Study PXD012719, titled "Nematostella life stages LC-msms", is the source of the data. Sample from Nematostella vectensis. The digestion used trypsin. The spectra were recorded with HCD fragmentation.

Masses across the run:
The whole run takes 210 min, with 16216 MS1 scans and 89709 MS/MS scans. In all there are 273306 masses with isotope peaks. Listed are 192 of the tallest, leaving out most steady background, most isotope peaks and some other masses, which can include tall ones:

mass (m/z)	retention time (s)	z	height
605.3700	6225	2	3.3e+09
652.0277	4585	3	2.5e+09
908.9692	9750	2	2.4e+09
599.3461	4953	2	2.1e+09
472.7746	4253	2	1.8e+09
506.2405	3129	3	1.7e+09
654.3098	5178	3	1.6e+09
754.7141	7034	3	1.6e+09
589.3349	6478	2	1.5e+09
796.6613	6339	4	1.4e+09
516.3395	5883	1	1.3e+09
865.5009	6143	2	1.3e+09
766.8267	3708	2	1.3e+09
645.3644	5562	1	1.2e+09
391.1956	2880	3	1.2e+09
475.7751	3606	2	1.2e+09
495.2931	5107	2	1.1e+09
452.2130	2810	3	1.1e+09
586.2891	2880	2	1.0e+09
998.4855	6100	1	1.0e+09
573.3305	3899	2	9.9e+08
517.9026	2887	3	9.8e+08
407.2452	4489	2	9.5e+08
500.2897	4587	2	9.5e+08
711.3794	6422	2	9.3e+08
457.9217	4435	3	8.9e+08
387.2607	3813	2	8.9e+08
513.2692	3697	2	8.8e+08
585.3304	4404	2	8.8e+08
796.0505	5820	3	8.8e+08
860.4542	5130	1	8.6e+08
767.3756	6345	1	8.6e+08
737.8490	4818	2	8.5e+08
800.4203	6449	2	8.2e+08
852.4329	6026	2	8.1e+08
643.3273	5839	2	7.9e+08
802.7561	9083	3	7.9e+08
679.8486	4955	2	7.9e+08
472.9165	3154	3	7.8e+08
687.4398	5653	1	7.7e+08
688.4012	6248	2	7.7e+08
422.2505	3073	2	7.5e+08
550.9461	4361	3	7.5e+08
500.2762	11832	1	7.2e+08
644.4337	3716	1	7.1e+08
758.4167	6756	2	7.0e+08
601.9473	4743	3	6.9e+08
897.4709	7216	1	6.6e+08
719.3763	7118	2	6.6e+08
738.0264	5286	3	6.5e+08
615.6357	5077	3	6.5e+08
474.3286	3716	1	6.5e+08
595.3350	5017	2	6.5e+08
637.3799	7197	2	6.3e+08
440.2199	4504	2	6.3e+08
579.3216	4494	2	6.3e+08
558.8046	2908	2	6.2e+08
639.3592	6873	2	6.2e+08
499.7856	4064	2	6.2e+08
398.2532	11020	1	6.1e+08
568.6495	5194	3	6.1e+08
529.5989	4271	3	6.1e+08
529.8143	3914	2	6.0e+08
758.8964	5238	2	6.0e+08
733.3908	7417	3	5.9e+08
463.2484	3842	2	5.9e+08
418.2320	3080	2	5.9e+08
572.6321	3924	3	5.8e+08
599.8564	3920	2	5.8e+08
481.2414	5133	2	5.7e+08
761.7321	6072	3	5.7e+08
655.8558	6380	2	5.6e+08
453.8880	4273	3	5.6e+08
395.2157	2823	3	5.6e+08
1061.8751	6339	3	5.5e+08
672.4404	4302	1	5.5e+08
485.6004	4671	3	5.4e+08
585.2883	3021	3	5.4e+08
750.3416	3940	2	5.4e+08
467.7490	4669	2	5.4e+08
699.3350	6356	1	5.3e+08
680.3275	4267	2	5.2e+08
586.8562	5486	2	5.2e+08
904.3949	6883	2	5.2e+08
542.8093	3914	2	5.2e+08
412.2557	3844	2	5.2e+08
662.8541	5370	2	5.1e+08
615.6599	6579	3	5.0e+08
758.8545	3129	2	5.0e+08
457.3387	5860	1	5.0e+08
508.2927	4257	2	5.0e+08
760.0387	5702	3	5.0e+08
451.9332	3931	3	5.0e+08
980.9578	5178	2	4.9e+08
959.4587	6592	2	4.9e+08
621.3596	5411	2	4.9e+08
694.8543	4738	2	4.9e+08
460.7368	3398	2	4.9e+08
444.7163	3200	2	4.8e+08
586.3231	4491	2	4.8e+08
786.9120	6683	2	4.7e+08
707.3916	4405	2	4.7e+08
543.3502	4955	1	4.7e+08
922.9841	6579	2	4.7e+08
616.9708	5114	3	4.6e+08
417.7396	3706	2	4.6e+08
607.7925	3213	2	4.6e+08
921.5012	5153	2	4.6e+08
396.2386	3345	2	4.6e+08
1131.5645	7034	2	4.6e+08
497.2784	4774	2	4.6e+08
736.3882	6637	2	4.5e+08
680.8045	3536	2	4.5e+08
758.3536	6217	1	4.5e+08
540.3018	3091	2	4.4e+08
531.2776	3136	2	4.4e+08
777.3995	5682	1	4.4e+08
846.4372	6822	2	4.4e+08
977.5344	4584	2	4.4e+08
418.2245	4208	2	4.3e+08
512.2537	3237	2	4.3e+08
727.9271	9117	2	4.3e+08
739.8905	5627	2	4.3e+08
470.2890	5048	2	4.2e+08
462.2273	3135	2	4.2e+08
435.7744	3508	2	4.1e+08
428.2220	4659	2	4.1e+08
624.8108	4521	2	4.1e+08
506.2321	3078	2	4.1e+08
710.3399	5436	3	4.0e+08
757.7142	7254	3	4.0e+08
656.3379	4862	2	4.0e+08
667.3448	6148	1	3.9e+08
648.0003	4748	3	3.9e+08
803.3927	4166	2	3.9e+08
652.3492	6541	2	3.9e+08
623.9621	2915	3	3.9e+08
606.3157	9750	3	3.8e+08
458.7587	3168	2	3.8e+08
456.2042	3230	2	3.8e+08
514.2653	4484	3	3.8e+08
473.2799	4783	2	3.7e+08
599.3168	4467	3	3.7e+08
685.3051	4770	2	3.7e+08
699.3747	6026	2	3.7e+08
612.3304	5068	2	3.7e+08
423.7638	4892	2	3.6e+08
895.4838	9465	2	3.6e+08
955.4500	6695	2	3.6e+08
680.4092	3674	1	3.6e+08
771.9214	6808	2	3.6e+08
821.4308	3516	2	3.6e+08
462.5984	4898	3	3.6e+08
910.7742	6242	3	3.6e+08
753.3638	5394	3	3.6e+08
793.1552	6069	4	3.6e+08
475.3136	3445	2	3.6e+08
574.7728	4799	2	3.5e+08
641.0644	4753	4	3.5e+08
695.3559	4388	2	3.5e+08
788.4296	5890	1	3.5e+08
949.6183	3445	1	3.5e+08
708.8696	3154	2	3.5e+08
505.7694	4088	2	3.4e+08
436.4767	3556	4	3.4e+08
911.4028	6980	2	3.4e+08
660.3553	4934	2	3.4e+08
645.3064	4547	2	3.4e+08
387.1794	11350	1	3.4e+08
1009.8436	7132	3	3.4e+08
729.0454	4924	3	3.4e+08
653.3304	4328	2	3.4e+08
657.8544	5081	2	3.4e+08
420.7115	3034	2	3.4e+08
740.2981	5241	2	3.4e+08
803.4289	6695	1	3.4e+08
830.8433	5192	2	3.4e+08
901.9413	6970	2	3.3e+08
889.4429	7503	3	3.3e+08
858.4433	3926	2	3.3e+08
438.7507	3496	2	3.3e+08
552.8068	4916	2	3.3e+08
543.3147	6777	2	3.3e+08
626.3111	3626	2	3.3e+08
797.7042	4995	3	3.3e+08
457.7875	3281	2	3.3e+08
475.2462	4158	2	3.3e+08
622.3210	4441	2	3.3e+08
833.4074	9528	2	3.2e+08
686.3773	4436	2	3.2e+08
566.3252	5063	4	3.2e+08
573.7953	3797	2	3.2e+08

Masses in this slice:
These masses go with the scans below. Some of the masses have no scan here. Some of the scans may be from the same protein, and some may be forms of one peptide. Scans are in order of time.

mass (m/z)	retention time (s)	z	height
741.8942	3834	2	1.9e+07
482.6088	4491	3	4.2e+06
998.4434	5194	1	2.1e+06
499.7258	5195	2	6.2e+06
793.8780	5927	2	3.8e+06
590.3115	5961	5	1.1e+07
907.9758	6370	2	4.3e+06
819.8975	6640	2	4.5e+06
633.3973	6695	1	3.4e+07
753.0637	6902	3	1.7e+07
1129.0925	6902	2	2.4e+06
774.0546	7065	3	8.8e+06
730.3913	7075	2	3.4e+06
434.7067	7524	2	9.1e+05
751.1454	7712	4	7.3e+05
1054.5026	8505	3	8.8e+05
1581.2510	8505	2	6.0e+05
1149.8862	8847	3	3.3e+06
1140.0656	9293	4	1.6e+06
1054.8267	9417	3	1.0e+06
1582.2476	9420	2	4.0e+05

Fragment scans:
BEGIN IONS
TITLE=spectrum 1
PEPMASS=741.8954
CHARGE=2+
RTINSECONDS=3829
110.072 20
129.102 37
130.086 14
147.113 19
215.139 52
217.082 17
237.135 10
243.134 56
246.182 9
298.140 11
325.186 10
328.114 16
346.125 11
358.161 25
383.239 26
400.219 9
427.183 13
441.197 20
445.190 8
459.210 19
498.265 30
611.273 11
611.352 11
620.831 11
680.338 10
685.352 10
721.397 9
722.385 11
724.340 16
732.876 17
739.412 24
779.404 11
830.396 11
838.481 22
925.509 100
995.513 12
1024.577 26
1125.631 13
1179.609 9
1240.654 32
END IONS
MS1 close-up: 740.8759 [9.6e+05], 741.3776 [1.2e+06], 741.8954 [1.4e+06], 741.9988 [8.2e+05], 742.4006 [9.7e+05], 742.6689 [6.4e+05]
Peak assignments: 110.072 H immonium, 129.102 y1-H2O, 130.086 y1-NH3, 147.113 y1, 215.139 a2, 217.082 int(DT), 237.135 int(HV), 243.134 b2, 246.182 y2, 328.114 int(EDT-H2O), 346.125 int(EDT), 358.161 b3, 383.239 y3, 441.197 b4-H2O, 445.190 int(EDTV), 459.210 b4, 498.265 y4, 611.352 y5, 620.831 y11++, 685.352 y12++, 721.397 y6-H2O, 722.385 y6-NH3, 739.412 y6, 838.481 y7, 925.509 y8, 1024.577 y9, 1125.631 y10, 1240.654 y11
Putative peptide: IEDTVSVQLDHVK (high)

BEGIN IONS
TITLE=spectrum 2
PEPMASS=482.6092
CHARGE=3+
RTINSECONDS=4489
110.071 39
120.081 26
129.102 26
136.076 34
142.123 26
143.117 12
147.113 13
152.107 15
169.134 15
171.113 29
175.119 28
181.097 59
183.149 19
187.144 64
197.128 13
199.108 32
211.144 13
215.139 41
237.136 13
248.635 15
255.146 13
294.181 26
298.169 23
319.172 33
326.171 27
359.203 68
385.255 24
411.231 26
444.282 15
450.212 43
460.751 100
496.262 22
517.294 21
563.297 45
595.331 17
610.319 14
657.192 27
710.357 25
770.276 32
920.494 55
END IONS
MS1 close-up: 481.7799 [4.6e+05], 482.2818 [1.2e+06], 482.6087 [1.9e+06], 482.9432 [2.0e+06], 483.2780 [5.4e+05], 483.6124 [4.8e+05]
Peak assignments: 110.071 H immonium, 171.113 int(TP-CO), 175.119 y1, 181.097 int(TP-H2O), 183.149 int(LP-CO), 187.144 a2, 197.128 b2-H2O, 199.108 int(TP), 211.144 int(LP), 215.139 b2, 237.136 int(VH), 248.635 y4++, 294.181 b3-H2O, 298.169 y5++, 326.171 int(PLD), 359.203 y3, 411.231 y11+++, 460.751 y8++, 496.262 y4, 517.294 y9++, 595.331 y5, 710.357 y6, 920.494 y8
Putative peptide: LTPTLPLDVHPSR (high)
Further peaks fit a co-eluting peptide: DEHC[Carbamidomethyl]DLILMGSR (3+), giving 319.172 y3, 450.212 y4, 563.297 y5, 657.192 b5, 770.276 b6

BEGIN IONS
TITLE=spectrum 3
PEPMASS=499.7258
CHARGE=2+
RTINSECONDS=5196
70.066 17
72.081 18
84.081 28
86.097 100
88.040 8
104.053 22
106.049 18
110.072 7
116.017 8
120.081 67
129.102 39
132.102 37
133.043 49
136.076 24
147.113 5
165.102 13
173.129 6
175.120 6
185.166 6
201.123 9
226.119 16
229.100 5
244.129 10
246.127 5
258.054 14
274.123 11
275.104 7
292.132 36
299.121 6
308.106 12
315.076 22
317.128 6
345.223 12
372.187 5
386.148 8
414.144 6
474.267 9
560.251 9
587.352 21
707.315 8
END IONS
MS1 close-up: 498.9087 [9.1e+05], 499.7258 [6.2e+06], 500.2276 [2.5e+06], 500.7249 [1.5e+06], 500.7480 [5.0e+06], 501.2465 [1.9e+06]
Peak assignments: 84.081 K-NH3 immonium, 86.097 L/I immonium, 88.040 a1, 104.053 M immonium, 120.081 F immonium, 132.102 y1, 133.043 C(cam) immonium, 226.119 b2-H2O, 244.129 b2, 274.123 y2-H2O, 292.132 y2, 308.106 int(FC[Carbamidomethyl]), 317.128 int(QGM), 372.187 b3, 560.251 b5, 707.315 b6
Putative peptide: DKQGMFC[Carbamidomethyl]L (high)

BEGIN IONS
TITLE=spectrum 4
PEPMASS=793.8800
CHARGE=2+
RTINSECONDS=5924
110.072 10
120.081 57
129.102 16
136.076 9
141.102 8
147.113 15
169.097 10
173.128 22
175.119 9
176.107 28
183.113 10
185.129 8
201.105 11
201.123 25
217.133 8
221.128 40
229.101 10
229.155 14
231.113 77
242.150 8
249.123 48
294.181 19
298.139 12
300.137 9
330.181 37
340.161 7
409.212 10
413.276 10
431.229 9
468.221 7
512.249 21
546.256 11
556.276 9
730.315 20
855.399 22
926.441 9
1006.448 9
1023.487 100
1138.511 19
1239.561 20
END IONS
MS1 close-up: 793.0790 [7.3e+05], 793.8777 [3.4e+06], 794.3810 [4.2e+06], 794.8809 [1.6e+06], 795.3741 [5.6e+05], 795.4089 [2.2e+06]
Peak assignments: 120.081 F immonium, 129.102 y1-H2O, 141.102 int(PA-CO), 147.113 y1, 169.097 int(PA), 173.128 int(TV-CO), 183.113 int(TV-H2O), 201.123 int(TV), 221.128 a2, 231.113 b2-H2O, 249.123 b2, 294.181 y2, 330.181 b3-H2O, 340.161 int(PAGN), 409.212 y3, 431.229 b4-H2O, 468.221 int(PAGNQ), 512.249 y9++, 546.256 b5-H2O, 556.276 y4, 855.399 y7, 926.441 y8, 1023.487 y9, 1138.511 y10, 1239.561 y11
Putative peptide: FTVTDPAGNQFDFK (high)

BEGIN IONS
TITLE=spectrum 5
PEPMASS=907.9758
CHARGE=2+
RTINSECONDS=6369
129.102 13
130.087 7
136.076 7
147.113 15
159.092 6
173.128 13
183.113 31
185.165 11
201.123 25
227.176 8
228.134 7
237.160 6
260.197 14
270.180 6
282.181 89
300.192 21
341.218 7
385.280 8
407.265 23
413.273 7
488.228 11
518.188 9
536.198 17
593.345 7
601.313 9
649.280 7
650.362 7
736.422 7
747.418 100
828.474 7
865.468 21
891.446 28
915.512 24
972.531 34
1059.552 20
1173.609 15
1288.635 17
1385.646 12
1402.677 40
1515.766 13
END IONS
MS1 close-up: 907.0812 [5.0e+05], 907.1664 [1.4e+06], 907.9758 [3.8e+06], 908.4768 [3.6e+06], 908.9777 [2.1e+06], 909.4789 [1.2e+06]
Peak assignments: 129.102 y1-H2O, 130.087 y1-NH3, 147.113 y1, 159.092 W immonium, 173.128 a2, 183.113 b2-H2O, 201.123 b2, 228.134 int(IN), 260.197 y2, 282.181 b3-H2O, 300.192 b3, 385.280 a4, 407.265 y3, 413.273 b4, 488.228 int(PGWF), 593.345 y4, 601.313 int(PGWFL), 650.362 y5, 747.418 y6, 915.512 y8, 972.531 y9, 1173.609 y11, 1288.635 y12, 1385.646 y13-NH3, 1402.677 y13, 1515.766 y14
Putative peptide: VTVINDNSGPAPGWFLK (high)

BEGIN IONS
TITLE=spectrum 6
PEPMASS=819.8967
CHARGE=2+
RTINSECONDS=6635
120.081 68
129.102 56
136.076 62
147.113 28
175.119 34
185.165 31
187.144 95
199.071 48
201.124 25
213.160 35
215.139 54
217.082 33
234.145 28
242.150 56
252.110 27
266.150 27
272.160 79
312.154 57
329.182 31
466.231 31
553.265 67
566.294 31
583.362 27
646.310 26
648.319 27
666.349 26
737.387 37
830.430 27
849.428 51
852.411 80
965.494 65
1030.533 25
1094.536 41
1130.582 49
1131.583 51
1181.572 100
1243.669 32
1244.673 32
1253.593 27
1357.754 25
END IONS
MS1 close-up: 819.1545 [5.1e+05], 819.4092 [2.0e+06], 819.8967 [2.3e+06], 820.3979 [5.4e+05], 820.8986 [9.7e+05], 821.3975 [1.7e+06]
Peak assignments: 129.102 y1-H2O, 147.113 y1, 199.071 b2-H2O, 217.082 b2, 234.145 y2, 272.160 int(ALS), 312.154 b3-H2O, 329.182 int(SLQ), 466.231 y4, 553.265 y5, 646.310 y12-H2O++, 666.349 y6, 737.387 y7, 852.411 y8, 965.494 y9, 1094.536 y10, 1181.572 y11
Putative peptide: ESLQSEIDALSTMSK (high)

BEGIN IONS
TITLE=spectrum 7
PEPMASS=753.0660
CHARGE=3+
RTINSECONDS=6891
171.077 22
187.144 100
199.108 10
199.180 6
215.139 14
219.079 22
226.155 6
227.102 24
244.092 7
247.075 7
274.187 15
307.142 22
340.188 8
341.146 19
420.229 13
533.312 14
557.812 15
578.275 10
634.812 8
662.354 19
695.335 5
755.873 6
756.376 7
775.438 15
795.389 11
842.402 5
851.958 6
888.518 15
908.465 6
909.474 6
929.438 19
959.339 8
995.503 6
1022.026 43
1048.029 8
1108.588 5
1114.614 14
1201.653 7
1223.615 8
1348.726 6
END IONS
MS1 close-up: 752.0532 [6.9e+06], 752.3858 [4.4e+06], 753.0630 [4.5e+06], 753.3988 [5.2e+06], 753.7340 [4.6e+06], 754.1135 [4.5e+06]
Peak assignments: 187.144 a2, 199.108 int(PE-CO), 215.139 b2, 226.155 int(PK), 227.102 int(PE), 244.092 int(EN), 307.142 y2, 340.188 int(IPE), 341.146 int(PEN), 420.229 y3, 533.312 y4, 557.812 y9++, 662.354 y5, 695.335 int(PENPKE), 775.438 y6, 851.958 y14++, 888.518 y7, 909.474 b8, 1022.026 y17++, 1114.614 y9, 1201.653 y10, 1348.726 y11
Putative peptide: TIPENPKEFSPELLEILC[Carbamidomethyl]K (high)

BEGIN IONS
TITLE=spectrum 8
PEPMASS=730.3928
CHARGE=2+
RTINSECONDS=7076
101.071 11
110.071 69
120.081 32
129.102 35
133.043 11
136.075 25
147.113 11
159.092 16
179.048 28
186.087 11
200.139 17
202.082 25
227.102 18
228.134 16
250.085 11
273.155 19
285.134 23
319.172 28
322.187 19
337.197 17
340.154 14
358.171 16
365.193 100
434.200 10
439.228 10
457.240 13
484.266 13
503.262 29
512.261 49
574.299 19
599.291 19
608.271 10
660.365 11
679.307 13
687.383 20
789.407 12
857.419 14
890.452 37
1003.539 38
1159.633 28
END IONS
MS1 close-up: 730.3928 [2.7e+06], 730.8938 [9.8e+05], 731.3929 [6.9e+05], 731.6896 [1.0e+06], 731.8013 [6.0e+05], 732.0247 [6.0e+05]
Peak assignments: 202.082 b3, 319.172 y3, 358.171 b5, 434.200 y4, 439.228 b6-H2O, 457.240 b6, 660.365 y6, 789.407 y7, 890.452 y8, 1003.539 y9, 1159.633 y11
Putative peptide: SGGVGVLTELLDGSR (high)

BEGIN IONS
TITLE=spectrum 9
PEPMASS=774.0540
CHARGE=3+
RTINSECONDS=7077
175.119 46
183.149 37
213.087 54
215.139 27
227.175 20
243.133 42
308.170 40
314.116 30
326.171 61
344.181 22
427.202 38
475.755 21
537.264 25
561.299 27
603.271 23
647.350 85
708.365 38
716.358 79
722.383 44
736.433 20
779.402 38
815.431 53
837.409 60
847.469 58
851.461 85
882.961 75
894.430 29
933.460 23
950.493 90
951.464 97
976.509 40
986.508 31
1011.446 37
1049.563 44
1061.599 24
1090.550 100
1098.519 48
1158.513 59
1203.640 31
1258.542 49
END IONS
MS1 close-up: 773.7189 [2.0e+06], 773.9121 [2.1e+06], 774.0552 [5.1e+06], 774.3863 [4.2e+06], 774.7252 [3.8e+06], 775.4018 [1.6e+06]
Peak assignments: 314.116 b3, 427.202 b4, 475.755 y8++, 537.264 y4, 647.350 y5-H2O, 716.358 int(PDKDFL), 722.383 y6, 837.409 y7, 882.961 y15++, 933.460 y8-NH3, 950.493 y8, 1011.446 b9, 1049.563 y9, 1158.513 b10
Putative peptide: C[Pyro-carbamidomethyl]GILEPDKDFLVLDGKEFNK (medium)

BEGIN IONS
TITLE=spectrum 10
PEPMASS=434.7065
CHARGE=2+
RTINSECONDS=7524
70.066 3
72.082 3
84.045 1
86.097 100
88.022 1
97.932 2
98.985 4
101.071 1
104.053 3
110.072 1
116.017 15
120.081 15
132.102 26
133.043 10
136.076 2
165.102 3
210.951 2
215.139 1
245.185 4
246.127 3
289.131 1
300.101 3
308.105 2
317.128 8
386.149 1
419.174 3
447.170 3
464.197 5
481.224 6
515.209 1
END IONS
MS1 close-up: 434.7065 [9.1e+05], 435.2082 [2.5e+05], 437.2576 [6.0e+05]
Peak assignments: 84.045 Q-NH3 immonium, 86.097 L/I immonium, 101.071 a1, 104.053 M immonium, 120.081 F immonium, 132.102 y1, 133.043 C(cam) immonium, 245.185 y2, 289.131 a3, 300.101 b3-NH3, 308.105 int(FC[Carbamidomethyl]), 317.128 b3, 447.170 b4-NH3, 464.197 b4
Putative peptide: QGMFC[Carbamidomethyl]LL (fairly high)

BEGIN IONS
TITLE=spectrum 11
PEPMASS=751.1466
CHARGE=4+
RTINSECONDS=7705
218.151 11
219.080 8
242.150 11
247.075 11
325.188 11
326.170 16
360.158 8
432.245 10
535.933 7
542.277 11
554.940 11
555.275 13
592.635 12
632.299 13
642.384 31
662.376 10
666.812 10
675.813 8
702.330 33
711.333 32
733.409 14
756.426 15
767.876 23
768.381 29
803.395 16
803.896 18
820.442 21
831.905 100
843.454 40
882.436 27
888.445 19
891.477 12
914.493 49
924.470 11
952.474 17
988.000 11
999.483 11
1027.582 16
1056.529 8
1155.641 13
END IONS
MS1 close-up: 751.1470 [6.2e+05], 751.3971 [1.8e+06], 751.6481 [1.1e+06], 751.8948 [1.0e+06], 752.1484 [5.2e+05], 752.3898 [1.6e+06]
Peak assignments: 218.151 y2, 242.150 int(IAG), 325.188 int(NPI), 326.170 int(PID), 432.245 y4, 535.933 b16+++, 554.940 b17+++, 555.275 b17+++ iso1, 592.635 b18+++, 632.299 b12++, 642.384 y6, 666.812 b13-H2O++, 675.813 b13++, 702.330 b14-H2O++, 711.333 b14++, 756.426 y7, 767.876 b15++, 768.381 b15++ iso1, 803.395 b16++, 803.896 b16++ iso1, 831.905 b17++, 843.454 y8, 888.445 b18++, 914.493 y9, 952.474 b20++, 988.000 b21++, 1027.582 y10, 1155.641 y12
Putative peptide: LMGDHPGTHFVASAIAGLAGAIASNPIDVAK (high)

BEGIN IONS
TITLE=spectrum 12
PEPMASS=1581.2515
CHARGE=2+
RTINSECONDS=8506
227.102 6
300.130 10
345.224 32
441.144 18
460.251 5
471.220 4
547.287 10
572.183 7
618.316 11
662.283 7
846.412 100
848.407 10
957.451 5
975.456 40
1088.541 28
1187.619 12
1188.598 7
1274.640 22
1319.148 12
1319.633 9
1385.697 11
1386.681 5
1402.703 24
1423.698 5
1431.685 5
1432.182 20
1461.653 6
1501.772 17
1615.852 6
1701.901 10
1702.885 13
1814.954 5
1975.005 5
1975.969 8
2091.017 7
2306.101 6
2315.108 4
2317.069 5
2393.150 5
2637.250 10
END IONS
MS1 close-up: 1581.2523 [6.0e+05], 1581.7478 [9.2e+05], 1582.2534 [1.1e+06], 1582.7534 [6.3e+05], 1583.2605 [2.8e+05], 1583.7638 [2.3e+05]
Peak assignments: 227.102 int(PE), 300.130 b3, 345.224 y3, 460.251 y4, 547.287 y5, 618.316 y6, 846.412 y8, 957.451 y9-H2O, 975.456 y9, 1088.541 y10, 1187.619 y11, 1274.640 y12, 1402.703 y13, 1431.685 y26++, 1501.772 y14, 1701.901 y16, 1814.954 y17, 1975.005 y18
Putative peptide: NGQPEPFSSQDC[Carbamidomethyl]LSLVQSVIEPMASDGLR (high)

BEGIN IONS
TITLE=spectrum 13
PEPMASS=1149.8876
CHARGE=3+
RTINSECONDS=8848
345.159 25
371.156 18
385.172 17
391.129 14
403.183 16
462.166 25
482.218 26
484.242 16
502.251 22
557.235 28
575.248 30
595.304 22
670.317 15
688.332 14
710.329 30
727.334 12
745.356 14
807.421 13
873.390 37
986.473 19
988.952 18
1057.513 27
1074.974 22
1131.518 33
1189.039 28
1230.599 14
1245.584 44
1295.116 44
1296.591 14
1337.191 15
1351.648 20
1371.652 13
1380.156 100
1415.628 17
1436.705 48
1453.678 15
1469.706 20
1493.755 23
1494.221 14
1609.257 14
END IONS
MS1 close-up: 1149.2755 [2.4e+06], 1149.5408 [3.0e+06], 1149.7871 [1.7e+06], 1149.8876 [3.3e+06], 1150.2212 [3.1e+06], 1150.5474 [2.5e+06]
Peak assignments: 345.159 int(C[Carbamidomethyl]AL), 391.129 b3, 462.166 b4, 557.235 b5-H2O, 575.248 b5, 670.317 b6-H2O, 688.332 b6, 727.334 b7-H2O, 745.356 b7, 807.421 y7, 988.952 y16++, 1074.974 y18++, 1131.518 y19++, 1189.039 y20++, 1245.584 y21++, 1295.116 y22++, 1351.648 y23++, 1371.652 y24-NH3++, 1380.156 y24++, 1436.705 y25++, 1469.706 y12
Putative peptide: TEC[Carbamidomethyl]ALLGLVLDLGDTYQDYRDNNPESTFVK picked at isotope +1 (fairly high)

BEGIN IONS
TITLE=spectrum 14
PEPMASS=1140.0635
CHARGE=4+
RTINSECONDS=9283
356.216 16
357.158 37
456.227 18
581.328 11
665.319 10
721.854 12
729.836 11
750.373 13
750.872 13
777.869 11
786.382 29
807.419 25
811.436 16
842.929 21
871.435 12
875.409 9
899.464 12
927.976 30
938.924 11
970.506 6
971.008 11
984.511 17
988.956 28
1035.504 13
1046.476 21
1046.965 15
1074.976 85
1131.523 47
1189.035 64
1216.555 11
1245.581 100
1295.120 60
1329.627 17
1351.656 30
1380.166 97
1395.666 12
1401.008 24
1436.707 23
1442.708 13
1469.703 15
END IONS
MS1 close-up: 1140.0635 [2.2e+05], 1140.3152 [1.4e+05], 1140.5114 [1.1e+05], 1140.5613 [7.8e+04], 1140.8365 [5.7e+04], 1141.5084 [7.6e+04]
Peak assignments: 356.216 b3, 357.158 int(PMQ), 456.227 int(PMQV), 581.328 y5, 750.872 b13++, 777.869 b14-NH3++, 786.382 b14++, 807.419 y7, 811.436 b7, 842.929 b15++, 899.464 b16++, 927.976 b17++, 984.511 b18++, 988.956 y16++, 1035.504 y9, 1046.476 y17++, 1074.976 y18++, 1131.523 y19++, 1189.035 y20++, 1245.581 y21++, 1295.120 y22++, 1351.656 y23++, 1380.166 y24++, 1401.008 y37+++, 1436.707 y25++, 1469.703 y12
Putative peptide: EILPMQVGNKTEC[Carbamidomethyl]ALLGLVLDLGDTYQDYRDNNPESTFVK picked at isotope +1 (fairly high)

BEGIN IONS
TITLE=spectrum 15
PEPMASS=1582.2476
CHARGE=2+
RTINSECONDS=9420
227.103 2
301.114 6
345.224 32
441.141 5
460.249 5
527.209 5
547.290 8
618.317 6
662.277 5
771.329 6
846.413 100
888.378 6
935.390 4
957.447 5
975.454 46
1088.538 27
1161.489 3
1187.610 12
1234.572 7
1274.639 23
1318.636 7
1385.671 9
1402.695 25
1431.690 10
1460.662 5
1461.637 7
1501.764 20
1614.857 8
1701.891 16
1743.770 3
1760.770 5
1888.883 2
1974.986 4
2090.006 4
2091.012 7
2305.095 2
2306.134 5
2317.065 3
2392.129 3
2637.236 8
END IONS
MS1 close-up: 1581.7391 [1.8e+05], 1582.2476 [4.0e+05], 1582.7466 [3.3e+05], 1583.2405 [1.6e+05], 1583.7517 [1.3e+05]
Peak assignments: 227.103 int(PE), 301.114 b3, 345.224 y3, 460.249 y4, 527.209 b5, 547.290 y5, 618.317 y6, 662.277 int(PFSSQD), 771.329 b7, 846.413 y8, 957.447 y9-H2O, 975.454 y9, 1088.538 y10, 1187.610 y11, 1274.639 y12, 1318.636 y24++, 1385.671 y13-NH3, 1402.695 y13, 1431.690 y26++, 1501.764 y14, 1614.857 y15, 1701.891 y16, 1743.770 b16-NH3, 1760.770 b16, 1974.986 y18, 2090.006 y19, 2091.012 y19 iso1, 2305.095 y21, 2317.065 b21, 2392.129 y22
Putative peptide: N[Deamidated]GQPEPFSSQDC[Carbamidomethyl]LSLVQSVIEPMASDGLR picked at isotope +1 (fairly high)

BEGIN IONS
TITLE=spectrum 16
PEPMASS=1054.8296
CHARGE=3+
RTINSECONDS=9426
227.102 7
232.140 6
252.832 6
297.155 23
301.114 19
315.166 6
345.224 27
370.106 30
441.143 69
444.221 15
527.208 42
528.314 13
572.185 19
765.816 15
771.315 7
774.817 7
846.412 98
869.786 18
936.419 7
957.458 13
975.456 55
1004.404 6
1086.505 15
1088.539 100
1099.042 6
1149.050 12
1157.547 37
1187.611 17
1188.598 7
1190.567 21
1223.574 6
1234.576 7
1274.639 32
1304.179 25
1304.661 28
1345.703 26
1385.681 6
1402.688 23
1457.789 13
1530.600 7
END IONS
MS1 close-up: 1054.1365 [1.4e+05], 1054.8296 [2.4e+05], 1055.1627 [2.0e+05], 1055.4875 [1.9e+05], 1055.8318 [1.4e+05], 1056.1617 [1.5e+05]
Against scan 12, the neutral mass is about 0.98 Da heavier. Shared peaks include that scan's y3, y8, y9, y10, y11, y12 and y13. Shifted by that mass: scan 12's b3 to 301.114.
Peak assignments: 227.102 int(PE), 297.155 int(VQS-H2O), 301.114 b3, 315.166 int(VQS), 345.224 y3, 527.208 b5, 846.412 y8, 975.456 y9, 1088.539 y10, 1187.611 y11, 1274.639 y12, 1385.681 y13-NH3, 1402.688 y13
Putative peptide: N[Deamidated]GQPEPFSSQDC[Carbamidomethyl]LSLVQSVIEPMASDGLR (medium); alternatively NGQ[Deamidated]PEPFSSQDC[Carbamidomethyl]LSLVQSVIEPMASDGLR (very low)
Localization is not certain.

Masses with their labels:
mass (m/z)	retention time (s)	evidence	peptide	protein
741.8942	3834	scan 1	IEDTVSVQLDHVK	Lysosome-associated membrane glycoprotein 5 (A7RTH6)
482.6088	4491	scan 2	LTPTLPLDVHPSR	Tripeptidyl-peptidase 2 (A7T1C0)
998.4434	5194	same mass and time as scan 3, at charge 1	DKQGMFC[Carbamidomethyl]L	Lysosome-associated membrane glycoprotein 5 (A7RTH6)
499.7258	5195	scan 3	DKQGMFC[Carbamidomethyl]L	Lysosome-associated membrane glycoprotein 5 (A7RTH6)
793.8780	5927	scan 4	FTVTDPAGNQFDFK	PLAT domain-containing protein (A7S6B6)
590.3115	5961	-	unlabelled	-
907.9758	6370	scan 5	VTVINDNSGPAPGWFLK	PLAT domain-containing protein (A7S6B6)
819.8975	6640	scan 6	ESLQSEIDALSTMSK	Tripeptidyl-peptidase 2 (A7T1C0)
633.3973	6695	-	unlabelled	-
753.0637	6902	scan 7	TIPENPKEFSPELLEILC[Carbamidomethyl]K	Cation-transporting P-type ATPase N-terminal domain-containing protein (A7S3I0)
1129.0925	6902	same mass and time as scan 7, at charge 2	TIPENPKEFSPELLEILC[Carbamidomethyl]K	Cation-transporting P-type ATPase N-terminal domain-containing protein (A7S3I0)
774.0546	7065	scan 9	C[Pyro-carbamidomethyl]GILEPDKDFLVLDGKEFNK (uncertain)	Cation-transporting P-type ATPase N-terminal domain-containing protein (A7S3I0), if the peptide is right
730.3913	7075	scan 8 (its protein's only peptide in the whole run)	SGGVGVLTELLDGSR	HEAT repeat-containing protein 6 (A7S4Q3) (rests on one peptide)
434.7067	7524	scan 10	QGMFC[Carbamidomethyl]LL	Lysosome-associated membrane glycoprotein 5 (A7RTH6)
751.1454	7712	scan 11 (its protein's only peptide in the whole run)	LMGDHPGTHFVASAIAGLAGAIASNPIDVAK	Uncharacterized protein (A7S8H5) (rests on one peptide)
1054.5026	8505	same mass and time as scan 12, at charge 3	NGQPEPFSSQDC[Carbamidomethyl]LSLVQSVIEPMASDGLR	Cation-transporting P-type ATPase N-terminal domain-containing protein (A7S3I0)
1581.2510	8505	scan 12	NGQPEPFSSQDC[Carbamidomethyl]LSLVQSVIEPMASDGLR	Cation-transporting P-type ATPase N-terminal domain-containing protein (A7S3I0)
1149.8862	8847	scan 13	TEC[Carbamidomethyl]ALLGLVLDLGDTYQDYRDNNPESTFVK picked at isotope +1	Cation-transporting P-type ATPase N-terminal domain-containing protein (A7S3I0)
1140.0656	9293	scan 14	EILPMQVGNKTEC[Carbamidomethyl]ALLGLVLDLGDTYQDYRDNNPESTFVK picked at isotope +1	Cation-transporting P-type ATPase N-terminal domain-containing protein (A7S3I0)
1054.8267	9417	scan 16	N[Deamidated]GQPEPFSSQDC[Carbamidomethyl]LSLVQSVIEPMASDGLR (site uncertain)	Cation-transporting P-type ATPase N-terminal domain-containing protein (A7S3I0)
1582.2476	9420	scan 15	N[Deamidated]GQPEPFSSQDC[Carbamidomethyl]LSLVQSVIEPMASDGLR picked at isotope +1	Cation-transporting P-type ATPase N-terminal domain-containing protein (A7S3I0)

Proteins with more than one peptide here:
- Scans 1, 3 and 10: 3 peptides of Lysosome-associated membrane glycoprotein 5 (NEMVEDRAFT_v1g232242, A7RTH6). These scans cover residues 35-43 and 184-196 of its 265 residues.
- Scans 2 and 6: 2 peptides of Tripeptidyl-peptidase 2 (NEMVEDRAFT_v1g176183, A7T1C0). These scans cover residues 171-185 and 919-931 of its 1039 residues.
- Scans 4 and 5: 2 peptides of PLAT domain-containing protein (NEMVEDRAFT_v1g243173, A7S6B6). These scans cover residues 97-113 and 115-128 of its 291 residues.
- Scans 7, 12, 13, 14, 15 and 16: 4 peptides of Cation-transporting P-type ATPase N-terminal domain-containing protein (NEMVEDRAFT_v1g166011, A7S3I0). These scans cover residues 467-485, 504-543 and 587-615 of its 1124 residues. Scan 9 may belong here too.